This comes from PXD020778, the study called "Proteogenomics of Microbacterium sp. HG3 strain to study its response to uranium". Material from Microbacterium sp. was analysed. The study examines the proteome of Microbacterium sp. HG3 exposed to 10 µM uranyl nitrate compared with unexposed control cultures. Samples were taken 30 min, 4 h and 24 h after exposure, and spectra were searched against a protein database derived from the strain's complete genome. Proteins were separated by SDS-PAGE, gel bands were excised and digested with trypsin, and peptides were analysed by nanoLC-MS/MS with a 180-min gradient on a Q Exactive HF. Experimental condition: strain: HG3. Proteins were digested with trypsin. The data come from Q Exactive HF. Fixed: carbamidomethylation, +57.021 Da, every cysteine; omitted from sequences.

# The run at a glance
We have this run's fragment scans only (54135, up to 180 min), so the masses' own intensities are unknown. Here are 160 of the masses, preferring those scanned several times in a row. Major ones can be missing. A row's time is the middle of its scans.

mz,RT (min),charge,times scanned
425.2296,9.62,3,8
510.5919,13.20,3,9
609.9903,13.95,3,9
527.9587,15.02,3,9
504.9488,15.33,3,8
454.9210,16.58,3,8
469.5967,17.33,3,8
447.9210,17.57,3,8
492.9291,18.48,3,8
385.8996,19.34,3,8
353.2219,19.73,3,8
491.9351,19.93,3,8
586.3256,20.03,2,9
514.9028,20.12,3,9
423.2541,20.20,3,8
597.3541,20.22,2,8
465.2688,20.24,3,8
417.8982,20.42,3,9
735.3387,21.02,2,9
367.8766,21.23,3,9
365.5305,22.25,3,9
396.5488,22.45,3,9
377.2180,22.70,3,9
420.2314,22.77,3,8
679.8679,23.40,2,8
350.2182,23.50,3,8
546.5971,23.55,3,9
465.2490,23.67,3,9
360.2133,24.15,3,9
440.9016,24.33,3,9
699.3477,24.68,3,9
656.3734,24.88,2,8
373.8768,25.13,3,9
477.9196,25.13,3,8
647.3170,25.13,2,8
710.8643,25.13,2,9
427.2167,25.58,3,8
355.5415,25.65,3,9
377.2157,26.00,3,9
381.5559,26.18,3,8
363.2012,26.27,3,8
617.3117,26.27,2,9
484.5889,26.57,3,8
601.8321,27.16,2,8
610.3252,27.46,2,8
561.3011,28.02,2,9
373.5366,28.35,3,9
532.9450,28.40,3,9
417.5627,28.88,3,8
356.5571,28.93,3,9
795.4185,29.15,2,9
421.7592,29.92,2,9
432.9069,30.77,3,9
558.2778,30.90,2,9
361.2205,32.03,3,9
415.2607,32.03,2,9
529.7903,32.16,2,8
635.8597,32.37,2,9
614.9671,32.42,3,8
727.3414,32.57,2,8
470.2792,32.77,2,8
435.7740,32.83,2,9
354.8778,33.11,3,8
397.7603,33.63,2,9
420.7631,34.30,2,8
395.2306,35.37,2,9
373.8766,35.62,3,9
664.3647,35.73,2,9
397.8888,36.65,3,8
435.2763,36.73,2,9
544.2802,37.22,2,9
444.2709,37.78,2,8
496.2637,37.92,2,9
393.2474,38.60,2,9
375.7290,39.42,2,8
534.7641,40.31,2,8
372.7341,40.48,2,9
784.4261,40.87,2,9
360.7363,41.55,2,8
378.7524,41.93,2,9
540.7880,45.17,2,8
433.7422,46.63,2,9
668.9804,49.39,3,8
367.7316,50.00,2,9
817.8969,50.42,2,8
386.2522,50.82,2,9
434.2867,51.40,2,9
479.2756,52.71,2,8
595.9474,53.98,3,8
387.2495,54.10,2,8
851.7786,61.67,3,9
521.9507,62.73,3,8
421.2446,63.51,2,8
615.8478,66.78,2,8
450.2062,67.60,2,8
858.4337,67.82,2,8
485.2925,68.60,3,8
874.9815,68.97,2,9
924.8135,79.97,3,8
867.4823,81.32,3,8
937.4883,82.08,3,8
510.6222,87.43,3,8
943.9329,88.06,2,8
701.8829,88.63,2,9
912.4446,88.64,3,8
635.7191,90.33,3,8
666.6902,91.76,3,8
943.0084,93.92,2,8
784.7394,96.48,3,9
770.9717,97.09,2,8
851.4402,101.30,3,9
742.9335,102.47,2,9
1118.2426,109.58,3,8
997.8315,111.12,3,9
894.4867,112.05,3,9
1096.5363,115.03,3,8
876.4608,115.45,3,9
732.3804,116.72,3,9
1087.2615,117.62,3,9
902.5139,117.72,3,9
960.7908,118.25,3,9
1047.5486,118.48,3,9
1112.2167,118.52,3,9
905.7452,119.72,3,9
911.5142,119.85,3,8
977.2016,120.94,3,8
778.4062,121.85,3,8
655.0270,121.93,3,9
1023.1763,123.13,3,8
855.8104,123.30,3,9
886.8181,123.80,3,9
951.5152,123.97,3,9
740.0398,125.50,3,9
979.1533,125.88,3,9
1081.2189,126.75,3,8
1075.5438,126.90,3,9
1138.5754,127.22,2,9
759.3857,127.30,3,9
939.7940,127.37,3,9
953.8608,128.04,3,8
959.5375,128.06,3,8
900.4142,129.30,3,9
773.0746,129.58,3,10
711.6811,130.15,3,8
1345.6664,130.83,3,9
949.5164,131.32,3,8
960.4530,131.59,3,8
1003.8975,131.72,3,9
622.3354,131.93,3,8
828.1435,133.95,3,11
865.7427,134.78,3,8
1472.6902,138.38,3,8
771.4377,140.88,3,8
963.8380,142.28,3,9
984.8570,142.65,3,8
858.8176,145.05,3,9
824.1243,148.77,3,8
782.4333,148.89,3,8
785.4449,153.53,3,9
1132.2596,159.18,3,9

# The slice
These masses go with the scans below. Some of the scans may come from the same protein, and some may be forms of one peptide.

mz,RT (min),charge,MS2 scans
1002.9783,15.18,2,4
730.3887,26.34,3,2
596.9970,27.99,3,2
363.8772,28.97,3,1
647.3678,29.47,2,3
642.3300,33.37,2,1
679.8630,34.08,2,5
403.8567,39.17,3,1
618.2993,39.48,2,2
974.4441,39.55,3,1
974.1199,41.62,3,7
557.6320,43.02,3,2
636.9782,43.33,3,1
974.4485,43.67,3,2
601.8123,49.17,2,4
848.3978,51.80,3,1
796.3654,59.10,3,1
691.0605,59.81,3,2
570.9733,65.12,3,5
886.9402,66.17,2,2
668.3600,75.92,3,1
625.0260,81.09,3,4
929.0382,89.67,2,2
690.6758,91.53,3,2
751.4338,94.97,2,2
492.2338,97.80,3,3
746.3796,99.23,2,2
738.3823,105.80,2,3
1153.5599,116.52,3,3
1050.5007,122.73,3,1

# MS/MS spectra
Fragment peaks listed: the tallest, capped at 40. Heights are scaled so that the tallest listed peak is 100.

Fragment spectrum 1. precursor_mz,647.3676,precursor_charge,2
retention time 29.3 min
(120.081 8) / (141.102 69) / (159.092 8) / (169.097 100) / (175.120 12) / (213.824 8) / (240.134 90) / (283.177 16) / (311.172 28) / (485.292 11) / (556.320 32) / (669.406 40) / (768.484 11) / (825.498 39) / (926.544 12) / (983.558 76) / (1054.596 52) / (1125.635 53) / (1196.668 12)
Assignments: y1 at 175.120; y5 at 485.292; y6 at 556.320; y7 at 669.406; y8 at 768.484; y9 at 825.498; y10 at 926.544; y11 at 983.558; y12 at 1054.596; y13 at 1125.635; y14 at 1196.668; b2 at 169.097; b3 at 240.134; b4 at 311.172; a2 at 141.102; a4 at 283.177
Suggested sequence: PAAAGTGVIAGGPVR - 99%

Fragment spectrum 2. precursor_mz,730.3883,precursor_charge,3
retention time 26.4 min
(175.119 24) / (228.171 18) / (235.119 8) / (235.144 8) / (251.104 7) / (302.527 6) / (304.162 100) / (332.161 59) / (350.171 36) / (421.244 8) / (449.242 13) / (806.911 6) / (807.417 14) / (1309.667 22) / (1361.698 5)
Assignments: y1 at 175.119; y2 at 304.162; y14^2 at 806.911; b3 at 350.171; b4 at 449.242; b3-18 at 332.161; a4 at 421.244; internal VK at 228.171; internal PH at 235.119; internal SY at 251.104
Suggested sequence: VSYVKPHGALYNTIARDER - 90%

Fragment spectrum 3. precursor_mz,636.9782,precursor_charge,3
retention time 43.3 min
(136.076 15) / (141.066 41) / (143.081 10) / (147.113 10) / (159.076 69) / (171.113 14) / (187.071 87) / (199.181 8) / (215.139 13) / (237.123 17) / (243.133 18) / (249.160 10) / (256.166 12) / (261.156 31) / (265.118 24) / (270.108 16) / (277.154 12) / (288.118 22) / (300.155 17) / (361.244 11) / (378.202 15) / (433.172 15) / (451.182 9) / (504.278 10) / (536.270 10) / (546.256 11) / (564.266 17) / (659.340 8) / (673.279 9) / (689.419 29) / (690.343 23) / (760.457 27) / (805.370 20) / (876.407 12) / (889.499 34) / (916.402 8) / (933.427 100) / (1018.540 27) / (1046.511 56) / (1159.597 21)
Assignments: y1 at 147.113; y2 at 261.156; y4 at 504.278; y6 at 690.343; y7 at 805.370; y8 at 876.407; y9 at 933.427; y10 at 1046.511; y11 at 1159.597; b2 at 187.071; b3 at 300.155; y9-17 at 916.402; a2 at 159.076; internal IG at 171.113; internal EI-28 at 215.139; internal TY-28 at 237.123; internal EI at 243.133; internal YL-28 at 249.160; internal TY at 265.118; internal GET-18 at 270.108; internal YL at 277.154; internal GET at 288.118; internal TYL at 378.202; internal GETY at 451.182; immonium Y at 136.076
Suggested sequence: GEIGETYLIGADGEKDNK - 99%
Probably mixed in: AALEEAGATVTLK (2+, m/z 637.35): b2 at 143.081; b3 at 256.166; y3 at 361.244; y7 at 689.419; y8 at 760.457; y9 at 889.499; y10 at 1018.540

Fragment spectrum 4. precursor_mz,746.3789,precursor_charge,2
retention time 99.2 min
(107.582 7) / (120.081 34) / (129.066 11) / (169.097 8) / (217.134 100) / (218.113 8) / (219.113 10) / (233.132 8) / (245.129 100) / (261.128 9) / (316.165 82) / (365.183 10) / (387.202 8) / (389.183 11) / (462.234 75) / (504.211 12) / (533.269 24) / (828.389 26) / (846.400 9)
Assignments: y3 at 218.113; y4 at 365.183; y5 at 462.234; y6 at 533.269; b2 at 261.128; b3 at 389.183; b4 at 504.211; b8 at 846.400; y2-18 at 129.066; b8-18 at 828.389; a2 at 233.132; internal AP at 169.097; internal PF-28 at 217.134; internal FA at 219.113; internal PF at 245.129; internal APF at 316.165; internal APFA at 387.202; immonium F at 120.081
Suggested sequence: M[Oxidation]LQDAGITIAPFAGA - 99%

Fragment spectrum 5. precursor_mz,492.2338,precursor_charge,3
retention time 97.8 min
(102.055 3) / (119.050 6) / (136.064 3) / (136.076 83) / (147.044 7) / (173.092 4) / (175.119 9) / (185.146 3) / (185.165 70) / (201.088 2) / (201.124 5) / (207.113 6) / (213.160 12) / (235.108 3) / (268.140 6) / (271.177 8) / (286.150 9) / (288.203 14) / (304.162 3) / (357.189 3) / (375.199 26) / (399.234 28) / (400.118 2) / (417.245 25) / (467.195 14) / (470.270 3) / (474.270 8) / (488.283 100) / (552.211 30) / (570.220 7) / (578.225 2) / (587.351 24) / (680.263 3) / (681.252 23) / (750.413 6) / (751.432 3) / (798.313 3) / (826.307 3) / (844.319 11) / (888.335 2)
Assignments: y1 at 175.119; y2 at 288.203; y3 at 417.245; y4 at 488.283; y2-17 at 271.177; y3-18 at 399.234; y4-18 at 470.270; y6-17^2 at 357.189; a1 at 102.055
Suggested sequence: [Acetyl]-SIEEEDELAELR - 70%

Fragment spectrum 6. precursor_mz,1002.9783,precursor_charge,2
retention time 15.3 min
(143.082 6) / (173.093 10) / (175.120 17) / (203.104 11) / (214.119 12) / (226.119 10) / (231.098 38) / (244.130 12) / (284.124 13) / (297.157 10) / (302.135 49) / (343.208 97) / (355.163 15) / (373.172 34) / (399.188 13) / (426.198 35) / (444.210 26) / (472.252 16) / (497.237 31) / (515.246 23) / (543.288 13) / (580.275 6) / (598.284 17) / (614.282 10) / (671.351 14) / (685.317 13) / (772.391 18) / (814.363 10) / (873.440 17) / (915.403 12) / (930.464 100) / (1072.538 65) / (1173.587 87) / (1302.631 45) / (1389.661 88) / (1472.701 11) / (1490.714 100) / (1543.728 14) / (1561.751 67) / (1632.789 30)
Assignments: y1 at 175.120; y3 at 343.208; y4 at 472.252; y5 at 543.288; y6 at 671.351; y7 at 772.391; y8 at 873.440; y9 at 930.464; y11 at 1072.538; y12 at 1173.587; y13 at 1302.631; y14 at 1389.661; y15 at 1490.714; y16 at 1561.751; y17 at 1632.789; b2 at 231.098; b3 at 302.135; b4 at 373.172; b5 at 444.210; b6 at 515.246; y15-18 at 1472.701; y16-18 at 1543.728; b3-18 at 284.124; b4-18 at 355.163; b5-18 at 426.198; b6-18 at 497.237; b7-18 at 598.284; b8-18 at 685.317; b9-18 at 814.363; b10-18 at 915.403; a2 at 203.104; internal AA at 143.082; internal AT at 173.093; internal AAA at 214.119; internal AAT-18 at 226.119; internal AAT at 244.130
Suggested sequence: TEAAAATSETAAGTTQAEPAR - 99%

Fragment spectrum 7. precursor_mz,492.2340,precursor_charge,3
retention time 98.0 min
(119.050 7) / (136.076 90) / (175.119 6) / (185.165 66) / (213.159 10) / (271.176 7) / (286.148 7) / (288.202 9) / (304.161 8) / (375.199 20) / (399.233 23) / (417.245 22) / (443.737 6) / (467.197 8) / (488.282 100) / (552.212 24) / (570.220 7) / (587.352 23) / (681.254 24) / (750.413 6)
Assignments: y1 at 175.119; y2 at 288.202; y3 at 417.245; y4 at 488.282; y2-17 at 271.176; y3-18 at 399.233
Suggested sequence: [Acetyl]-SIEEEDELAELR - 85%

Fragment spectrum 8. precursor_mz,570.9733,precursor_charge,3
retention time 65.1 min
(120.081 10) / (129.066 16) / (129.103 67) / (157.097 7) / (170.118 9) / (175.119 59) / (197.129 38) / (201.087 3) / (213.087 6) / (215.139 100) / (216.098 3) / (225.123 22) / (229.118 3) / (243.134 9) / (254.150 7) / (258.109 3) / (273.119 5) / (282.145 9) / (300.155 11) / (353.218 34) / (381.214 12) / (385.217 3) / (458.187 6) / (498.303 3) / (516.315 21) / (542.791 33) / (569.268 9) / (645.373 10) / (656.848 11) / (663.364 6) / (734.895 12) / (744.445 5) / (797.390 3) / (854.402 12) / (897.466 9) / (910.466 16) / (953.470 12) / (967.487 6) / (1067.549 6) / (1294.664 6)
Assignments: y1 at 175.119; y4 at 516.315; y9^2 at 542.791; y11^2 at 656.848; y13^2 at 734.895; b2 at 243.134; b3 at 300.155; y2-17 at 273.119; y3-18 at 385.217; y4-18 at 498.303; y9-17 at 1067.549; b2-18 at 225.123; b3-18 at 282.145; b4-18 at 381.214; a2 at 215.139; internal GV-28 at 129.103; internal GV at 157.097; internal DP at 213.087; internal LD at 229.118; internal PERAD at 569.268
Suggested sequence: EIGVLDPERADLIDR - 90%

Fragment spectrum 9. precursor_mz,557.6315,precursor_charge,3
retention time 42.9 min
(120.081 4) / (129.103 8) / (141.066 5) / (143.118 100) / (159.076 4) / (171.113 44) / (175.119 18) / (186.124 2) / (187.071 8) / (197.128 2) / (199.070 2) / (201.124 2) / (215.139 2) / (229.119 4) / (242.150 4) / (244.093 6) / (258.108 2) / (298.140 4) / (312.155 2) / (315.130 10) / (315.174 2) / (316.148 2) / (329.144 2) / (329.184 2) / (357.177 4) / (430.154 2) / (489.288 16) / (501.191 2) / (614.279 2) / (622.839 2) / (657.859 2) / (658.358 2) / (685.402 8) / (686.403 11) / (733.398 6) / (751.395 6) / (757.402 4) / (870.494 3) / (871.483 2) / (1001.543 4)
Assignments: y1 at 175.119; y4 at 489.288; y13^2 at 657.859; b2 at 171.113; b3 at 242.150; b4 at 357.177; a2 at 143.118; a4 at 329.184; internal GT-18 at 141.066; internal GT at 159.076; internal AD at 187.071; internal DI-28 at 201.124; internal DI at 229.119; internal DAG at 244.093; internal ADA at 258.108; internal ADAG at 315.130; y13^2 13C at 658.358
Suggested sequence: AVADAGADIIAVDGTRR - 90%

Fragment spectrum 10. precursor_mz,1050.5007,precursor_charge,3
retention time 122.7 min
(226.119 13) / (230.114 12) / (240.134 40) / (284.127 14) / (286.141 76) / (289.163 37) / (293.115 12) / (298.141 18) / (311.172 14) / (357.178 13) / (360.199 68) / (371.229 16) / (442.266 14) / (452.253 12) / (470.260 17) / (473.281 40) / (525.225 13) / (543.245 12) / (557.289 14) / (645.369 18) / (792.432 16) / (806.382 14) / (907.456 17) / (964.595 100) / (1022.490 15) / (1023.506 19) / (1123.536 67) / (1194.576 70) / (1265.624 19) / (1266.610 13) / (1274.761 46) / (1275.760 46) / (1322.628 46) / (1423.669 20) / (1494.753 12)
Assignments: y2 at 289.163; y3 at 360.199; y4 at 473.281; y6 at 645.369; y7 at 792.432; y8 at 907.456; y9 at 1022.490; y10 at 1123.536; y11 at 1194.576; y12 at 1265.624; y13 at 1322.628; y14 at 1423.669; b3 at 286.141; b5 at 470.260; b6 at 557.289; b5-18 at 452.253; a5 at 442.266; internal ATG at 230.114; internal YE at 293.115
Suggested sequence: GDLLASPDATASYVYEATGAATDDFTALANR picked at isotope +2 - 98%

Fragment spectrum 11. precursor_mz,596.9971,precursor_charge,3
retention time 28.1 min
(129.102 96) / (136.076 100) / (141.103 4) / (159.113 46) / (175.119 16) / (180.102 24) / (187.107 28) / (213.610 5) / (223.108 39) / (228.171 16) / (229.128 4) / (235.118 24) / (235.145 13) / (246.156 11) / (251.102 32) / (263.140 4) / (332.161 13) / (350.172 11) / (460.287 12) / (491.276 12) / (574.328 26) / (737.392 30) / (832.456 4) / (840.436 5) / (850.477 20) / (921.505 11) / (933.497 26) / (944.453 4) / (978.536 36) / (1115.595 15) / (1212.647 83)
Assignments: y1 at 175.119; y2 at 246.156; y4 at 460.287; y5 at 574.328; y6 at 737.392; y7 at 850.477; y8 at 921.505; y9 at 978.536; y10 at 1115.595; y11 at 1212.647; b2 at 187.107; b3 at 350.172; y2-17 at 229.128; b3-18 at 332.161; a2 at 159.113; internal SY-28 at 223.108; internal VK at 228.171; internal PH at 235.118; internal YV-28 at 235.145; internal SY at 251.102; internal YV at 263.140; immonium Y at 136.076
Suggested sequence: VSYVKPHGALYNTIAR - 99%

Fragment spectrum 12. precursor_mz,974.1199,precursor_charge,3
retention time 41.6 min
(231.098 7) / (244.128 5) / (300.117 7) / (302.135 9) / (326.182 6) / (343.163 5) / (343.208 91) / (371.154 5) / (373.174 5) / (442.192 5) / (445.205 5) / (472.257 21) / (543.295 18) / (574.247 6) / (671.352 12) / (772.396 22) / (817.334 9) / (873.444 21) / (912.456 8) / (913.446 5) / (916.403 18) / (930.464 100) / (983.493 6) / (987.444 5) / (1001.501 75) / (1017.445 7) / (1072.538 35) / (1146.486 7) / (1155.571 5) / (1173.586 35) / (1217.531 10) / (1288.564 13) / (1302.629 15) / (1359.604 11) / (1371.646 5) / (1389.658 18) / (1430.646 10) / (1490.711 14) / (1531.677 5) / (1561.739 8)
Against scan 6, the neutral mass is about 915.40 Da heavier. Shared peaks include that scan's y8, y9, y11, y12, y13, y14, y15 and y16. Moved by the same mass: scan 6's b2 to 1146.486 (b10 here), b3 to 1217.531 (b11 here), b4 to 1288.564 (b12 here), b5 to 1359.604 (b13 here), b6 to 1430.646 (b14 here).
Assignments: y3 at 343.208; y4 at 472.257; y5 at 543.295; y6 at 671.352; y7 at 772.396; y8 at 873.444; y9 at 930.464; y10 at 1001.501; y11 at 1072.538; y12 at 1173.586; y13 at 1302.629; y14 at 1389.658; y15 at 1490.711; y16 at 1561.739; b4 at 445.205; b5 at 574.247; b7 at 817.334; b8 at 916.403; b9 at 1017.445; b10 at 1146.486; b11 at 1217.531; b12 at 1288.564; b13 at 1359.604; b14 at 1430.646; b15 at 1531.677; y3-17 at 326.182; y9-18 at 912.456; y9-17 at 913.446; y10-18 at 983.493; y12-18 at 1155.571; y14-18 at 1371.646; b20-17^2 at 987.444; internal TE at 231.098; internal AAT at 244.128; internal TEA at 302.135; internal NEV at 343.163; internal TEAA at 373.174
Suggested sequence: SDNKENEVTEAAAATSETAAGTTQAEPAR - 99%

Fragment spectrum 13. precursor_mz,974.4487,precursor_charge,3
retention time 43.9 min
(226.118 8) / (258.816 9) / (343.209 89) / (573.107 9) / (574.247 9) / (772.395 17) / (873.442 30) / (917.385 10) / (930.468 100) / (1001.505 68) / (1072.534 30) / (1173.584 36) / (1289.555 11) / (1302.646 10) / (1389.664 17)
Relative to scan 12, the neutral mass is about 0.99 Da heavier. Recurring here: that scan's y3, y7, y8, y9, y10, y11, y12 and y14. Shifted by that mass: scan 12's b8 to 917.385, b12 to 1289.555.
Assignments: y3 at 343.209; y7 at 772.395; y8 at 873.442; y9 at 930.468; y10 at 1001.505; y11 at 1072.534; y12 at 1173.584; y14 at 1389.664; b5 at 574.247; b8 at 917.385; b12 at 1289.555
Suggested sequence: SDNKEN[Deamidated]EVTEAAAATSETAAGTTQAEPAR - 65%; else SDN[Deamidated]KENEVTEAAAATSETAAGTTQAEPAR - 20%

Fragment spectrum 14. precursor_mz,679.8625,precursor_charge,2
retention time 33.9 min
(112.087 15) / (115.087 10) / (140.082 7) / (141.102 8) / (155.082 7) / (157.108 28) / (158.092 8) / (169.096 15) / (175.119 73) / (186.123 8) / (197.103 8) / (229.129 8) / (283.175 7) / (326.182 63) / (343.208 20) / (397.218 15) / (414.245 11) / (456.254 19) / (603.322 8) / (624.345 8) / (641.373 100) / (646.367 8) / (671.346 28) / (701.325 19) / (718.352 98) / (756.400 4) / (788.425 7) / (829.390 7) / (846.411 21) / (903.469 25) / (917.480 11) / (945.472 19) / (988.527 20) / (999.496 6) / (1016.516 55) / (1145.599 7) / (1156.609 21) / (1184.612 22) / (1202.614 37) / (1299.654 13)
Assignments: y1 at 175.119; y3 at 343.208; y4 at 414.245; y6 at 641.373; y7 at 756.400; y8 at 903.469; y10 at 1145.599; y11 at 1202.614; b4 at 456.254; b5 at 603.322; b6 at 718.352; b7 at 846.411; b8 at 945.472; b9 at 1016.516; b11 at 1184.612; y1-18 at 157.108; y1-17 at 158.092; y2-17 at 229.129; y3-17 at 326.182; y4-17 at 397.218; y6-17 at 624.345; b2-17 at 197.103; b6-17 at 701.325; b7-17 at 829.390; b9-17 at 999.496; a8 at 917.480; a9 at 988.527; a11 at 1156.609; prec-17^2 at 671.346; internal AP-28 at 141.102; internal AP at 169.096; immonium R-17 at 112.087
Suggested sequence: RGLEFDQVAPAR - 99%

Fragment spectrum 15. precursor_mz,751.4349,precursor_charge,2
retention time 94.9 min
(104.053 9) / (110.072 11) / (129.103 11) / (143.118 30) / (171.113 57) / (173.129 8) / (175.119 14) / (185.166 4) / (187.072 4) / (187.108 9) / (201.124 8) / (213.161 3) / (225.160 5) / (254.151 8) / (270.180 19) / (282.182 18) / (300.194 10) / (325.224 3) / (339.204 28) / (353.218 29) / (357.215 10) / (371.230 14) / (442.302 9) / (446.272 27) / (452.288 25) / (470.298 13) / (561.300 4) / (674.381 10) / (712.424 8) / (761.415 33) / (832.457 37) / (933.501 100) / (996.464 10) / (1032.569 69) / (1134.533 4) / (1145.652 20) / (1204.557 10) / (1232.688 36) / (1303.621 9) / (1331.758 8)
Assignments: y1 at 175.119; y4 at 446.272; y5 at 561.300; y6 at 674.381; y7 at 761.415; y8 at 832.457; y9 at 933.501; y10 at 1032.569; y11 at 1145.652; y12 at 1232.688; y13 at 1331.758; b2 at 171.113; b3 at 270.180; b4 at 357.215; b5 at 470.298; b4-18 at 339.204; b5-18 at 452.288; a2 at 143.118; a5 at 442.302; internal SL-28 at 173.129; internal LV-28 at 185.166; internal VS at 187.108; internal SL at 201.124; internal LV at 213.161; internal VSL-18 at 282.182; internal VSL at 300.194
Suggested sequence: AVVSLVTASLDSLAR - 99%

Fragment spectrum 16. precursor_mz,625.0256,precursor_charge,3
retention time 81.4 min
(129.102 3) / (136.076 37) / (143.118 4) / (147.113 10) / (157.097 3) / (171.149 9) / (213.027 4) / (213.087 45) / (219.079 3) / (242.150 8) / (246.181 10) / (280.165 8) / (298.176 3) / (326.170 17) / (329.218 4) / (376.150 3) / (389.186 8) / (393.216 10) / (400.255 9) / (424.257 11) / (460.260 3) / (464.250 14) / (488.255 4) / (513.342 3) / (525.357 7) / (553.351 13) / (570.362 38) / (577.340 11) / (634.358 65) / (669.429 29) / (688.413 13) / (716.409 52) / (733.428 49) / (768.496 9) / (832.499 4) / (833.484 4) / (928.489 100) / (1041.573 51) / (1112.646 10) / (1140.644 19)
Assignments: y1 at 147.113; y2 at 246.181; y3 at 393.216; y4 at 464.250; y5 at 577.340; y6 at 634.358; y7 at 733.428; y8 at 832.499; b5 at 553.351; b6 at 716.409; b8 at 928.489; b9 at 1041.573; b10 at 1140.644; y1-18 at 129.102; y3-64 at 329.218; y4-64 at 400.255; y5-64 at 513.342; y6-64 at 570.362; y7-64 at 669.429; y8-64 at 768.496; a6 at 688.413; a10 at 1112.646; internal VG at 157.097; internal PD at 213.087; internal AM[Oxidation] at 219.079; internal GLA at 242.150; internal PIS-18 at 280.165; internal PIS at 298.176; internal PDL at 326.170; internal YPD at 376.150; internal GLAM[Oxidation] at 389.186; immonium Y at 136.076
Suggested sequence: RPISVYPDLVVGLAM[Oxidation]VK - 99%

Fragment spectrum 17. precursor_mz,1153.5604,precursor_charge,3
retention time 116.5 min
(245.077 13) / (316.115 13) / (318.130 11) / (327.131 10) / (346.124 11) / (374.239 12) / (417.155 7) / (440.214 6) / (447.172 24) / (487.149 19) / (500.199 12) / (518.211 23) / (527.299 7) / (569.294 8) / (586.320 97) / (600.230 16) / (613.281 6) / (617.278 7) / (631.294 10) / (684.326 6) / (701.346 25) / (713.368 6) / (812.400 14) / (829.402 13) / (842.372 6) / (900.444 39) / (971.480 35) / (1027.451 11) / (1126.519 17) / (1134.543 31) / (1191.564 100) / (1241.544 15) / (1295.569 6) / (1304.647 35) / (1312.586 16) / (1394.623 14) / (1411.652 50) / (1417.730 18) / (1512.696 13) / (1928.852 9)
Assignments: -
Suggested sequence: not identified

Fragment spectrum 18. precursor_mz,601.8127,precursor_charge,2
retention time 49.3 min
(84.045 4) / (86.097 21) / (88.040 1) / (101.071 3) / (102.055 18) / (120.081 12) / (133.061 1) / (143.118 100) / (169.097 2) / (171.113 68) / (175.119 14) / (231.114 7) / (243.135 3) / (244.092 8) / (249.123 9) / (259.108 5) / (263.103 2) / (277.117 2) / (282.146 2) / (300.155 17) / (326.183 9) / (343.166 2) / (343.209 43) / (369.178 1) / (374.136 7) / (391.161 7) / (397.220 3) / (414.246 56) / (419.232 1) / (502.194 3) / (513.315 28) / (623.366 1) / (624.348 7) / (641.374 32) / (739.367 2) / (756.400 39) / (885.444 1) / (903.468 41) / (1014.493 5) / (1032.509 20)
Against scan 14, the neutral mass is about 156.10 Da lighter. The peaks in common include scan 14's y1, y3, y4, y6, y7 and y8. Shifted by that mass: scan 14's b4 to 300.155 (b3 here).
Assignments: y1 at 175.119; y3 at 343.209; y4 at 414.246; y5 at 513.315; y6 at 641.374; y7 at 756.400; y8 at 903.468; y9 at 1032.509; b2 at 171.113; b3 at 300.155; y3-17 at 326.183; y4-17 at 397.220; y6-17 at 624.348; y7-17 at 739.367; y9-18 at 1014.493; b3-18 at 282.146; a2 at 143.118; internal AP at 169.097; internal LE at 243.135; internal DQ at 244.092; internal EF-28 at 249.123; internal EF-18 at 259.108; internal FD at 263.103; internal EF at 277.117; internal FDQ at 391.161; immonium E-18 at 84.045; immonium L/I at 86.097; immonium D at 88.040; immonium Q at 101.071; immonium E at 102.055; immonium F at 120.081
Suggested sequence: GLEFDQVAPAR - 99%

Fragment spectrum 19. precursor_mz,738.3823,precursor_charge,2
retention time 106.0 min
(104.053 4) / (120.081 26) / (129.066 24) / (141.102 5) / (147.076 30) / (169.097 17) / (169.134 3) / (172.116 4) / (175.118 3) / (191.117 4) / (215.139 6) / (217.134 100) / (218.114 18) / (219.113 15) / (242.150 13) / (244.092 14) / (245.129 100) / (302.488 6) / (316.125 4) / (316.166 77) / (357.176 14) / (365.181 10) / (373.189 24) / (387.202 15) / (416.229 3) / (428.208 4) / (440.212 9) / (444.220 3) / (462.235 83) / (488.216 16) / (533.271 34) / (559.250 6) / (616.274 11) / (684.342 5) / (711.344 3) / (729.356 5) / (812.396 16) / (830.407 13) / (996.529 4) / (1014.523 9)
Against scan 4, this peptide measures about 15.99 Da lighter. Recurring here: that scan's y3, y4, y5 and y6. Moved by the same mass: that scan's b2 to 245.129, b3 to 373.189, b4 to 488.216, b8 to 830.407.
Assignments: y2 at 147.076; y3 at 218.114; y4 at 365.181; y5 at 462.235; y6 at 533.271; b2 at 245.129; b3 at 373.189; b4 at 488.216; b5 at 559.250; b6 at 616.274; b7 at 729.356; b8 at 830.407; b10 at 1014.523; y2-18 at 129.066; b7-18 at 711.344; b8-18 at 812.396; b10-18 at 996.529; a2 at 217.134; internal AP-28 at 141.102; internal AP at 169.097; internal FA-28 at 191.117; internal IT at 215.139; internal FA at 219.113; internal LQ at 242.150; internal QD at 244.092; internal APF at 316.166; internal LQD at 357.176; internal APFA at 387.202; immonium M at 104.053; immonium F at 120.081
Suggested sequence: MLQDAGITIAPFAGA - 99%

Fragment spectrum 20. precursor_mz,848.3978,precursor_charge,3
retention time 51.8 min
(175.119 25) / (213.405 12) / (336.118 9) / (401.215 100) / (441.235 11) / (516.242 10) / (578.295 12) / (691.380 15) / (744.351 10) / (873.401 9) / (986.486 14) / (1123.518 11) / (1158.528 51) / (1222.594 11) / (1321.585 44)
Assignments: y1 at 175.119; y3 at 401.215; y4 at 516.242; y6 at 744.351; y7 at 873.401; y8 at 986.486; y10 at 1158.528; y11 at 1321.585; b3 at 441.235; b4 at 578.295; b5 at 691.380; b9 at 1123.518; b10 at 1222.594; internal YGD at 336.118
Suggested sequence: RFHHISTDEVYGDLELDDPER - 99%

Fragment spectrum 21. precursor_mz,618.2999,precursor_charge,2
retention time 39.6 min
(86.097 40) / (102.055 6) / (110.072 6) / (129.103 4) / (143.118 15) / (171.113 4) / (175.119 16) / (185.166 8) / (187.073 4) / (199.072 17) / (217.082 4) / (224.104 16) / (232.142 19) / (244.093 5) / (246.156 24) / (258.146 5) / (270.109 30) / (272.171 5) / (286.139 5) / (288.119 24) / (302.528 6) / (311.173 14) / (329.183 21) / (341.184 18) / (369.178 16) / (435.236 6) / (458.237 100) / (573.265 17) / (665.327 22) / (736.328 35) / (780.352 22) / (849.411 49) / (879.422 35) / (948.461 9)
Assignments: y1 at 175.119; y2 at 232.142; y4 at 458.237; y5 at 573.265; y6 at 736.328; y7 at 849.411; b2 at 217.082; b3 at 288.119; b2-18 at 199.072; b3-18 at 270.109; b4-18 at 369.178; a1 at 102.055; internal AV-28 at 143.118; internal AV at 171.113; internal EG at 187.073; internal SAV at 258.146; immonium L/I at 86.097
Suggested sequence: ESAVLYDPEGR - 99%

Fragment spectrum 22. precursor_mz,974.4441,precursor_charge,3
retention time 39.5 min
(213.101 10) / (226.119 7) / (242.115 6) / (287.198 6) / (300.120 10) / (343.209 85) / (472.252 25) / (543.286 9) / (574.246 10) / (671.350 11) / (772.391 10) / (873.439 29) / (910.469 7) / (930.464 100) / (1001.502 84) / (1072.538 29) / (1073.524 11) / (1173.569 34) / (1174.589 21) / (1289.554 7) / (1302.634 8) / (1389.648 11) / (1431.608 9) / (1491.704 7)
Compared with scan 12, this peptide measures about 0.97 Da heavier. Shared peaks include scan 12's y7, y8, y9, y10, y11, y12, y13 and y14. Moved by the same mass: scan 12's b12 to 1289.554, b14 to 1431.608.
Assignments: y3 at 343.209; y4 at 472.252; y5 at 543.286; y6 at 671.350; y7 at 772.391; y8 at 873.439; y9 at 930.464; y10 at 1001.502; y11 at 1072.538; y12 at 1173.569; y13 at 1302.634; y14 at 1389.648; b5 at 574.246; b12 at 1289.554; b14 at 1431.608
Suggested sequence: SDNKEN[Deamidated]EVTEAAAATSETAAGTTQAEPAR - 70%; else SDN[Deamidated]KENEVTEAAAATSETAAGTTQAEPAR - 15%

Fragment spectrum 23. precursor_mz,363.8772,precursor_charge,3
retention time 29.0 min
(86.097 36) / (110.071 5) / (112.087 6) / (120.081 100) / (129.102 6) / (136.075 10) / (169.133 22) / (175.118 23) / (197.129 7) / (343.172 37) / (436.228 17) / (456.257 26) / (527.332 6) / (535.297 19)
Assignments: y1 at 175.118; y3 at 436.228; y4 at 535.297; b3 at 343.172; b4 at 456.257; immonium L/I at 86.097; immonium R-17 at 112.087; immonium F at 120.081
Suggested sequence: RADIVVFNR - 99%

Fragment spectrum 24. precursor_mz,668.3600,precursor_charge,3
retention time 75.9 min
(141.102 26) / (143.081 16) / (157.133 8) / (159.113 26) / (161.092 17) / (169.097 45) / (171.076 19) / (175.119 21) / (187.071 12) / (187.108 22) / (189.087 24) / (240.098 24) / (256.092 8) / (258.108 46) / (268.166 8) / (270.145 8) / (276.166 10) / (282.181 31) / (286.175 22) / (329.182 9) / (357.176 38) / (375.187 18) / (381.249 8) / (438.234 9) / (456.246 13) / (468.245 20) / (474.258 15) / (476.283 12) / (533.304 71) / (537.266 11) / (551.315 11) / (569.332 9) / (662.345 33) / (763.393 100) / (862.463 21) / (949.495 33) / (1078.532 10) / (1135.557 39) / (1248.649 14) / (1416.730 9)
Assignments: y1 at 175.119; y2 at 276.166; y4 at 476.283; y5 at 533.304; y6 at 662.345; y7 at 763.393; y8 at 862.463; y9 at 949.495; y10 at 1078.532; y11 at 1135.557; y12 at 1248.649; y14 at 1416.730; b2 at 189.087; b4 at 375.187; b5 at 474.258; b2-18 at 171.076; b3-18 at 258.108; b4-18 at 357.176; b5-18 at 456.246; b6-18 at 569.332; a2 at 161.092; internal PA-28 at 141.102; internal SV-28 at 159.113; internal PA at 169.097; internal GE at 187.071; internal SV at 187.108; internal SVV-18 at 268.166; internal LPA at 282.181; internal SVV at 286.175; internal VLPA at 381.249; internal PALGE at 468.245
Suggested sequence: STSVVLPALGESVTEGTVTR - 99%

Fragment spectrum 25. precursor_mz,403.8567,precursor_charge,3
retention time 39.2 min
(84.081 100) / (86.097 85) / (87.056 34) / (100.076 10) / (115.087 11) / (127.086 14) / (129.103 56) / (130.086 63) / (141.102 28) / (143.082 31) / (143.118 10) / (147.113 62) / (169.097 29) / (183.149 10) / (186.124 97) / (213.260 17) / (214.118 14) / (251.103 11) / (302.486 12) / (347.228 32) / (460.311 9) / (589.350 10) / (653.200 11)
Assignments: -
Suggested sequence: none found

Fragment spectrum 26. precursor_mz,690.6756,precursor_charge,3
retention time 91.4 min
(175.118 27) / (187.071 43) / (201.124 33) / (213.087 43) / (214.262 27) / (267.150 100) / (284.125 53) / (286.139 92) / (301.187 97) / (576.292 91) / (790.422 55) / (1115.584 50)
Assignments: y1 at 175.118; y4 at 576.292; y6 at 790.422; y9 at 1115.584; b2 at 187.071; b3 at 286.139; internal VT at 201.124; internal DP at 213.087; internal PAD at 284.125
Suggested sequence: DAVADVTPADPDITLWTNR - 90%

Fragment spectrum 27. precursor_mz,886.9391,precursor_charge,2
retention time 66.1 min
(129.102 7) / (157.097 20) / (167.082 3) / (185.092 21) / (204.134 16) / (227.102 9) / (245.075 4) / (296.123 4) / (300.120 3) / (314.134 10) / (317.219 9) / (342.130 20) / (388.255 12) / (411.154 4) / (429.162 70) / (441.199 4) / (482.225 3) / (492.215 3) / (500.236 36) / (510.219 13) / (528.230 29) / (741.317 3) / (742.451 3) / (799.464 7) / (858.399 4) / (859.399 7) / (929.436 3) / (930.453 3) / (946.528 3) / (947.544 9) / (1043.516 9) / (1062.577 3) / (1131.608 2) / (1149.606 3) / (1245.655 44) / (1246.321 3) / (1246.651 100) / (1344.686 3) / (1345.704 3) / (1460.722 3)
Assignments: y2 at 204.134; y3 at 317.219; y4 at 388.255; y8 at 742.451; y9 at 799.464; y10 at 946.528; y13 at 1245.655; b2 at 185.092; b3 at 314.134; b4 at 429.162; b5 at 528.230; y1-18 at 129.102; b2-18 at 167.082; b3-18 at 296.123; b4-18 at 411.154; b5-18 at 510.219; a2 at 157.097; a5 at 500.236; internal PE at 227.102; internal ED at 245.075; internal PSD at 300.120; internal PED at 342.130; internal PEDV at 441.199
Suggested sequence: SPEDVPSDFGPSAVAIGK - 99%

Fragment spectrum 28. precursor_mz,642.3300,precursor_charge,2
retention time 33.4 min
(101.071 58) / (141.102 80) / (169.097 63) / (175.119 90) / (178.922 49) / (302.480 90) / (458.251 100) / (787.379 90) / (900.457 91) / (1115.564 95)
Assignments: y1 at 175.119; y3 at 458.251; y6 at 787.379; y7 at 900.457; y9 at 1115.564; b2 at 169.097; a2 at 141.102; immonium Q at 101.071
Suggested sequence: APSQLNSQPWR - 99%

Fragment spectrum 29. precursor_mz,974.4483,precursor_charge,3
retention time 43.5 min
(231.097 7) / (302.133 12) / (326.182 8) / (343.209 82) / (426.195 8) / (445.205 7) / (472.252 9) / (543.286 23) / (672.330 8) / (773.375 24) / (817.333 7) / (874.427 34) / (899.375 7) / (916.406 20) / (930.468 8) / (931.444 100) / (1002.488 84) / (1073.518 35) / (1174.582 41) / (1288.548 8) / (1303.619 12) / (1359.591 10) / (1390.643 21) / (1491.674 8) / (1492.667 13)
Against scan 12, this peptide measures about 0.99 Da heavier. The peaks in common include scan 12's b4, b7, b8, b12, b13, y3, y4 and y5. Moved by the same mass: that scan's y6 to 672.330, y7 to 773.375, y8 to 874.427, y9 to 931.444, y10 to 1002.488.
Assignments: y3 at 343.209; y4 at 472.252; y5 at 543.286; y6 at 672.330; y7 at 773.375; y8 at 874.427; y9 at 931.444; y10 at 1002.488; y11 at 1073.518; y12 at 1174.582; y13 at 1303.619; y14 at 1390.643; y15 at 1491.674; b4 at 445.205; b7 at 817.333; b8 at 916.406; b12 at 1288.548; b13 at 1359.591; y3-17 at 326.182; b8-17 at 899.375; internal TE at 231.097; internal TEA at 302.133; y15 13C at 1492.667
Suggested sequence: SDNKENEVTEAAAATSETAAGTTQ[Deamidated]AEPAR - 99%

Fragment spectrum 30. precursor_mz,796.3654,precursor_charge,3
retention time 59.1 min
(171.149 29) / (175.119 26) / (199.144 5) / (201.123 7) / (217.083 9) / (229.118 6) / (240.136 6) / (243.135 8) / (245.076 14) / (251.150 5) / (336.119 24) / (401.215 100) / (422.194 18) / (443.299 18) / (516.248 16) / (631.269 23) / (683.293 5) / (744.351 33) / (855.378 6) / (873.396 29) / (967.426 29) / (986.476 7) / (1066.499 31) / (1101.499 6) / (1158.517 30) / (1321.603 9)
Against scan 20, the neutral mass is about 156.10 Da lighter. Shared peaks include that scan's y1, y3, y4, y6, y7, y8, y10 and y11. Shifted by that mass: that scan's b4 to 422.194 (b3 here), b9 to 967.426 (b8 here), b10 to 1066.499 (b9 here).
Assignments: y1 at 175.119; y3 at 401.215; y4 at 516.248; y5 at 631.269; y6 at 744.351; y7 at 873.396; y8 at 986.476; y9 at 1101.499; y10 at 1158.517; y11 at 1321.603; b3 at 422.194; b8 at 967.426; b9 at 1066.499; y7-18 at 855.378; internal IS at 201.123; internal TD at 217.083; internal EV at 229.118; internal LE at 243.135; internal DE at 245.076; internal HI at 251.150; internal YGD at 336.119
Suggested sequence: FHHISTDEVYGDLELDDPER - 99%

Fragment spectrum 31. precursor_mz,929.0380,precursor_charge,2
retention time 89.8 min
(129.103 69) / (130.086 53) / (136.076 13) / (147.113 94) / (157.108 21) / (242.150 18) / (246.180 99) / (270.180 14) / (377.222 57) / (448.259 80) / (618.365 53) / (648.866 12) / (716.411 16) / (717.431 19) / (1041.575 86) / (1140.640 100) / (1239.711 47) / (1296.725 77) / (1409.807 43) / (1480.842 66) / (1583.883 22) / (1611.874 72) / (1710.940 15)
Against scan 16, the neutral mass is about 15.99 Da lighter. Recurring here: scan 16's b6, b9, b10, y1 and y2. Shifted by that mass: that scan's y3 to 377.222, y4 to 448.259, y6 to 618.365, y7 to 717.431.
Assignments: y1 at 147.113; y2 at 246.180; y3 at 377.222; y4 at 448.259; y6 at 618.365; y7 at 717.431; b6 at 716.411; b9 at 1041.575; b10 at 1140.640; b11 at 1239.711; b12 at 1296.725; b12^2 at 648.866; b13 at 1409.807; b14 at 1480.842; b15 at 1611.874; b16 at 1710.940; y1-18 at 129.103; y1-17 at 130.086; internal GLA at 242.150; internal VGL at 270.180; immonium Y at 136.076
Suggested sequence: RPISVYPDLVVGLAMVK - 99%

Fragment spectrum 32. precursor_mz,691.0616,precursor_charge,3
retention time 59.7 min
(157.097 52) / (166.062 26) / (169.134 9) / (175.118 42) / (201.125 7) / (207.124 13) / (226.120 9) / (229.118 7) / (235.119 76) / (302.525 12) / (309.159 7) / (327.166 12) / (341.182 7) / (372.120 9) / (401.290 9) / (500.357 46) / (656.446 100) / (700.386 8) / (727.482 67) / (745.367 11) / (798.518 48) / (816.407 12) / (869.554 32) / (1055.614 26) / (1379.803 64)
Assignments: y1 at 175.118; y3 at 401.290; y4 at 500.357; y6 at 656.446; y7 at 727.482; y8 at 798.518; y9 at 869.554; y11 at 1055.614; y14 at 1379.803; b2 at 157.097; b3-18 at 226.120; b4-18 at 327.166; internal PH-28 at 207.124; internal PH at 235.119
Suggested sequence: VGSTIPHPVQGEAAAGVVLLR - 99%

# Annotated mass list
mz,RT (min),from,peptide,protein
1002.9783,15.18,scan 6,TEAAAATSETAAGTTQAEPAR,rpsE
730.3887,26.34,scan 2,VSYVKPHGALYNTIARDER,pxpA
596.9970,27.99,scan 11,VSYVKPHGALYNTIAR,pxpA
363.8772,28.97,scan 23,RADIVVFNR,-
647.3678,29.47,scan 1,PAAAGTGVIAGGPVR,rpsE
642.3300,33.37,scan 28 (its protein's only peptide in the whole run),APSQLNSQPWR,Nitroreductase family protein (A0AAJ6APJ5) (rests on one peptide)
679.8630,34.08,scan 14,RGLEFDQVAPAR,rpsE
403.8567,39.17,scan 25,not assigned,-
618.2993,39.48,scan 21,ESAVLYDPEGR,-
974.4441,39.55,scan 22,SDNKEN[Deamidated]EVTEAAAATSETAAGTTQAEPAR (site uncertain),rpsE
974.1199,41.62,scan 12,SDNKENEVTEAAAATSETAAGTTQAEPAR,rpsE
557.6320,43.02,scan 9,AVADAGADIIAVDGTRR,-
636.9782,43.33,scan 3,GEIGETYLIGADGEKDNK,"dTDP-glucose 4,6-dehydratase (A0A4Y4B8R4)"
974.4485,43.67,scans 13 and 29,SDNKENEVTEAAAATSETAAGTTQ[Deamidated]AEPAR,rpsE
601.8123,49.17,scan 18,GLEFDQVAPAR,rpsE
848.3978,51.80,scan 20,RFHHISTDEVYGDLELDDPER,"dTDP-glucose 4,6-dehydratase (A0A4Y4B8R4)"
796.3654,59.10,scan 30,FHHISTDEVYGDLELDDPER,"dTDP-glucose 4,6-dehydratase (A0A4Y4B8R4)"
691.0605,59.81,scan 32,VGSTIPHPVQGEAAAGVVLLR,rpsE
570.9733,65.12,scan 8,EIGVLDPERADLIDR,Aspartate ammonia-lyase (A0AAJ5V9R9)
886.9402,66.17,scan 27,SPEDVPSDFGPSAVAIGK,-
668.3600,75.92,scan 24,STSVVLPALGESVTEGTVTR,Dihydrolipoamide acetyltransferase component of pyruvate dehydrogenase complex (A0A4Y4BAF7)
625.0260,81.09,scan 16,RPISVYPDLVVGLAM[Oxidation]VK,Aspartate ammonia-lyase (A0AAJ5V9R9)
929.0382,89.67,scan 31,RPISVYPDLVVGLAMVK,Aspartate ammonia-lyase (A0AAJ5V9R9)
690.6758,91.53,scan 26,DAVADVTPADPDITLWTNR,-
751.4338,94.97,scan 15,AVVSLVTASLDSLAR,-
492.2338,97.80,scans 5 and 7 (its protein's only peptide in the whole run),[Acetyl]-SIEEEDELAELR,Uncharacterized protein (A0A147EZ02) (rests on one peptide)
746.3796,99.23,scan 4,M[Oxidation]LQDAGITIAPFAGA,pxpA
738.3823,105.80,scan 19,MLQDAGITIAPFAGA,pxpA
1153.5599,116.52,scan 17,not assigned,-
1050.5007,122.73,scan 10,GDLLASPDATASYVYEATGAATDDFTALANR picked at isotope +2,-

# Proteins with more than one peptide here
- Scans 1, 6, 12, 13, 14, 18, 22, 29 and 32: 6 peptides of Small ribosomal subunit protein uS5 (rpsE, A0A4Y4B1K9, Microbacterium maritypicum). These scans cover residues 2-30, 126-161 and 206-217 of its 233 residues.
- Scans 2, 4, 11 and 19: 3 peptides of 5-oxoprolinase subunit A (pxpA, A0AAD3ZY45, Microbacterium maritypicum). These scans cover residues 106-124 and 240-254 of its 255 residues.
- Scans 3, 20 and 30: 3 peptides of dTDP-glucose 4,6-dehydratase (MLI01_17050, A0A4Y4B8R4, Microbacterium maritypicum). These scans cover residues 115-135 and 231-248 of its 332 residues.
- Scans 8, 16 and 31: 2 peptides of Aspartate ammonia-lyase (PWF71_09765, A0AAJ5V9R9, Microbacterium maritypicum). These scans cover residues 43-59 and 68-82 of its 486 residues.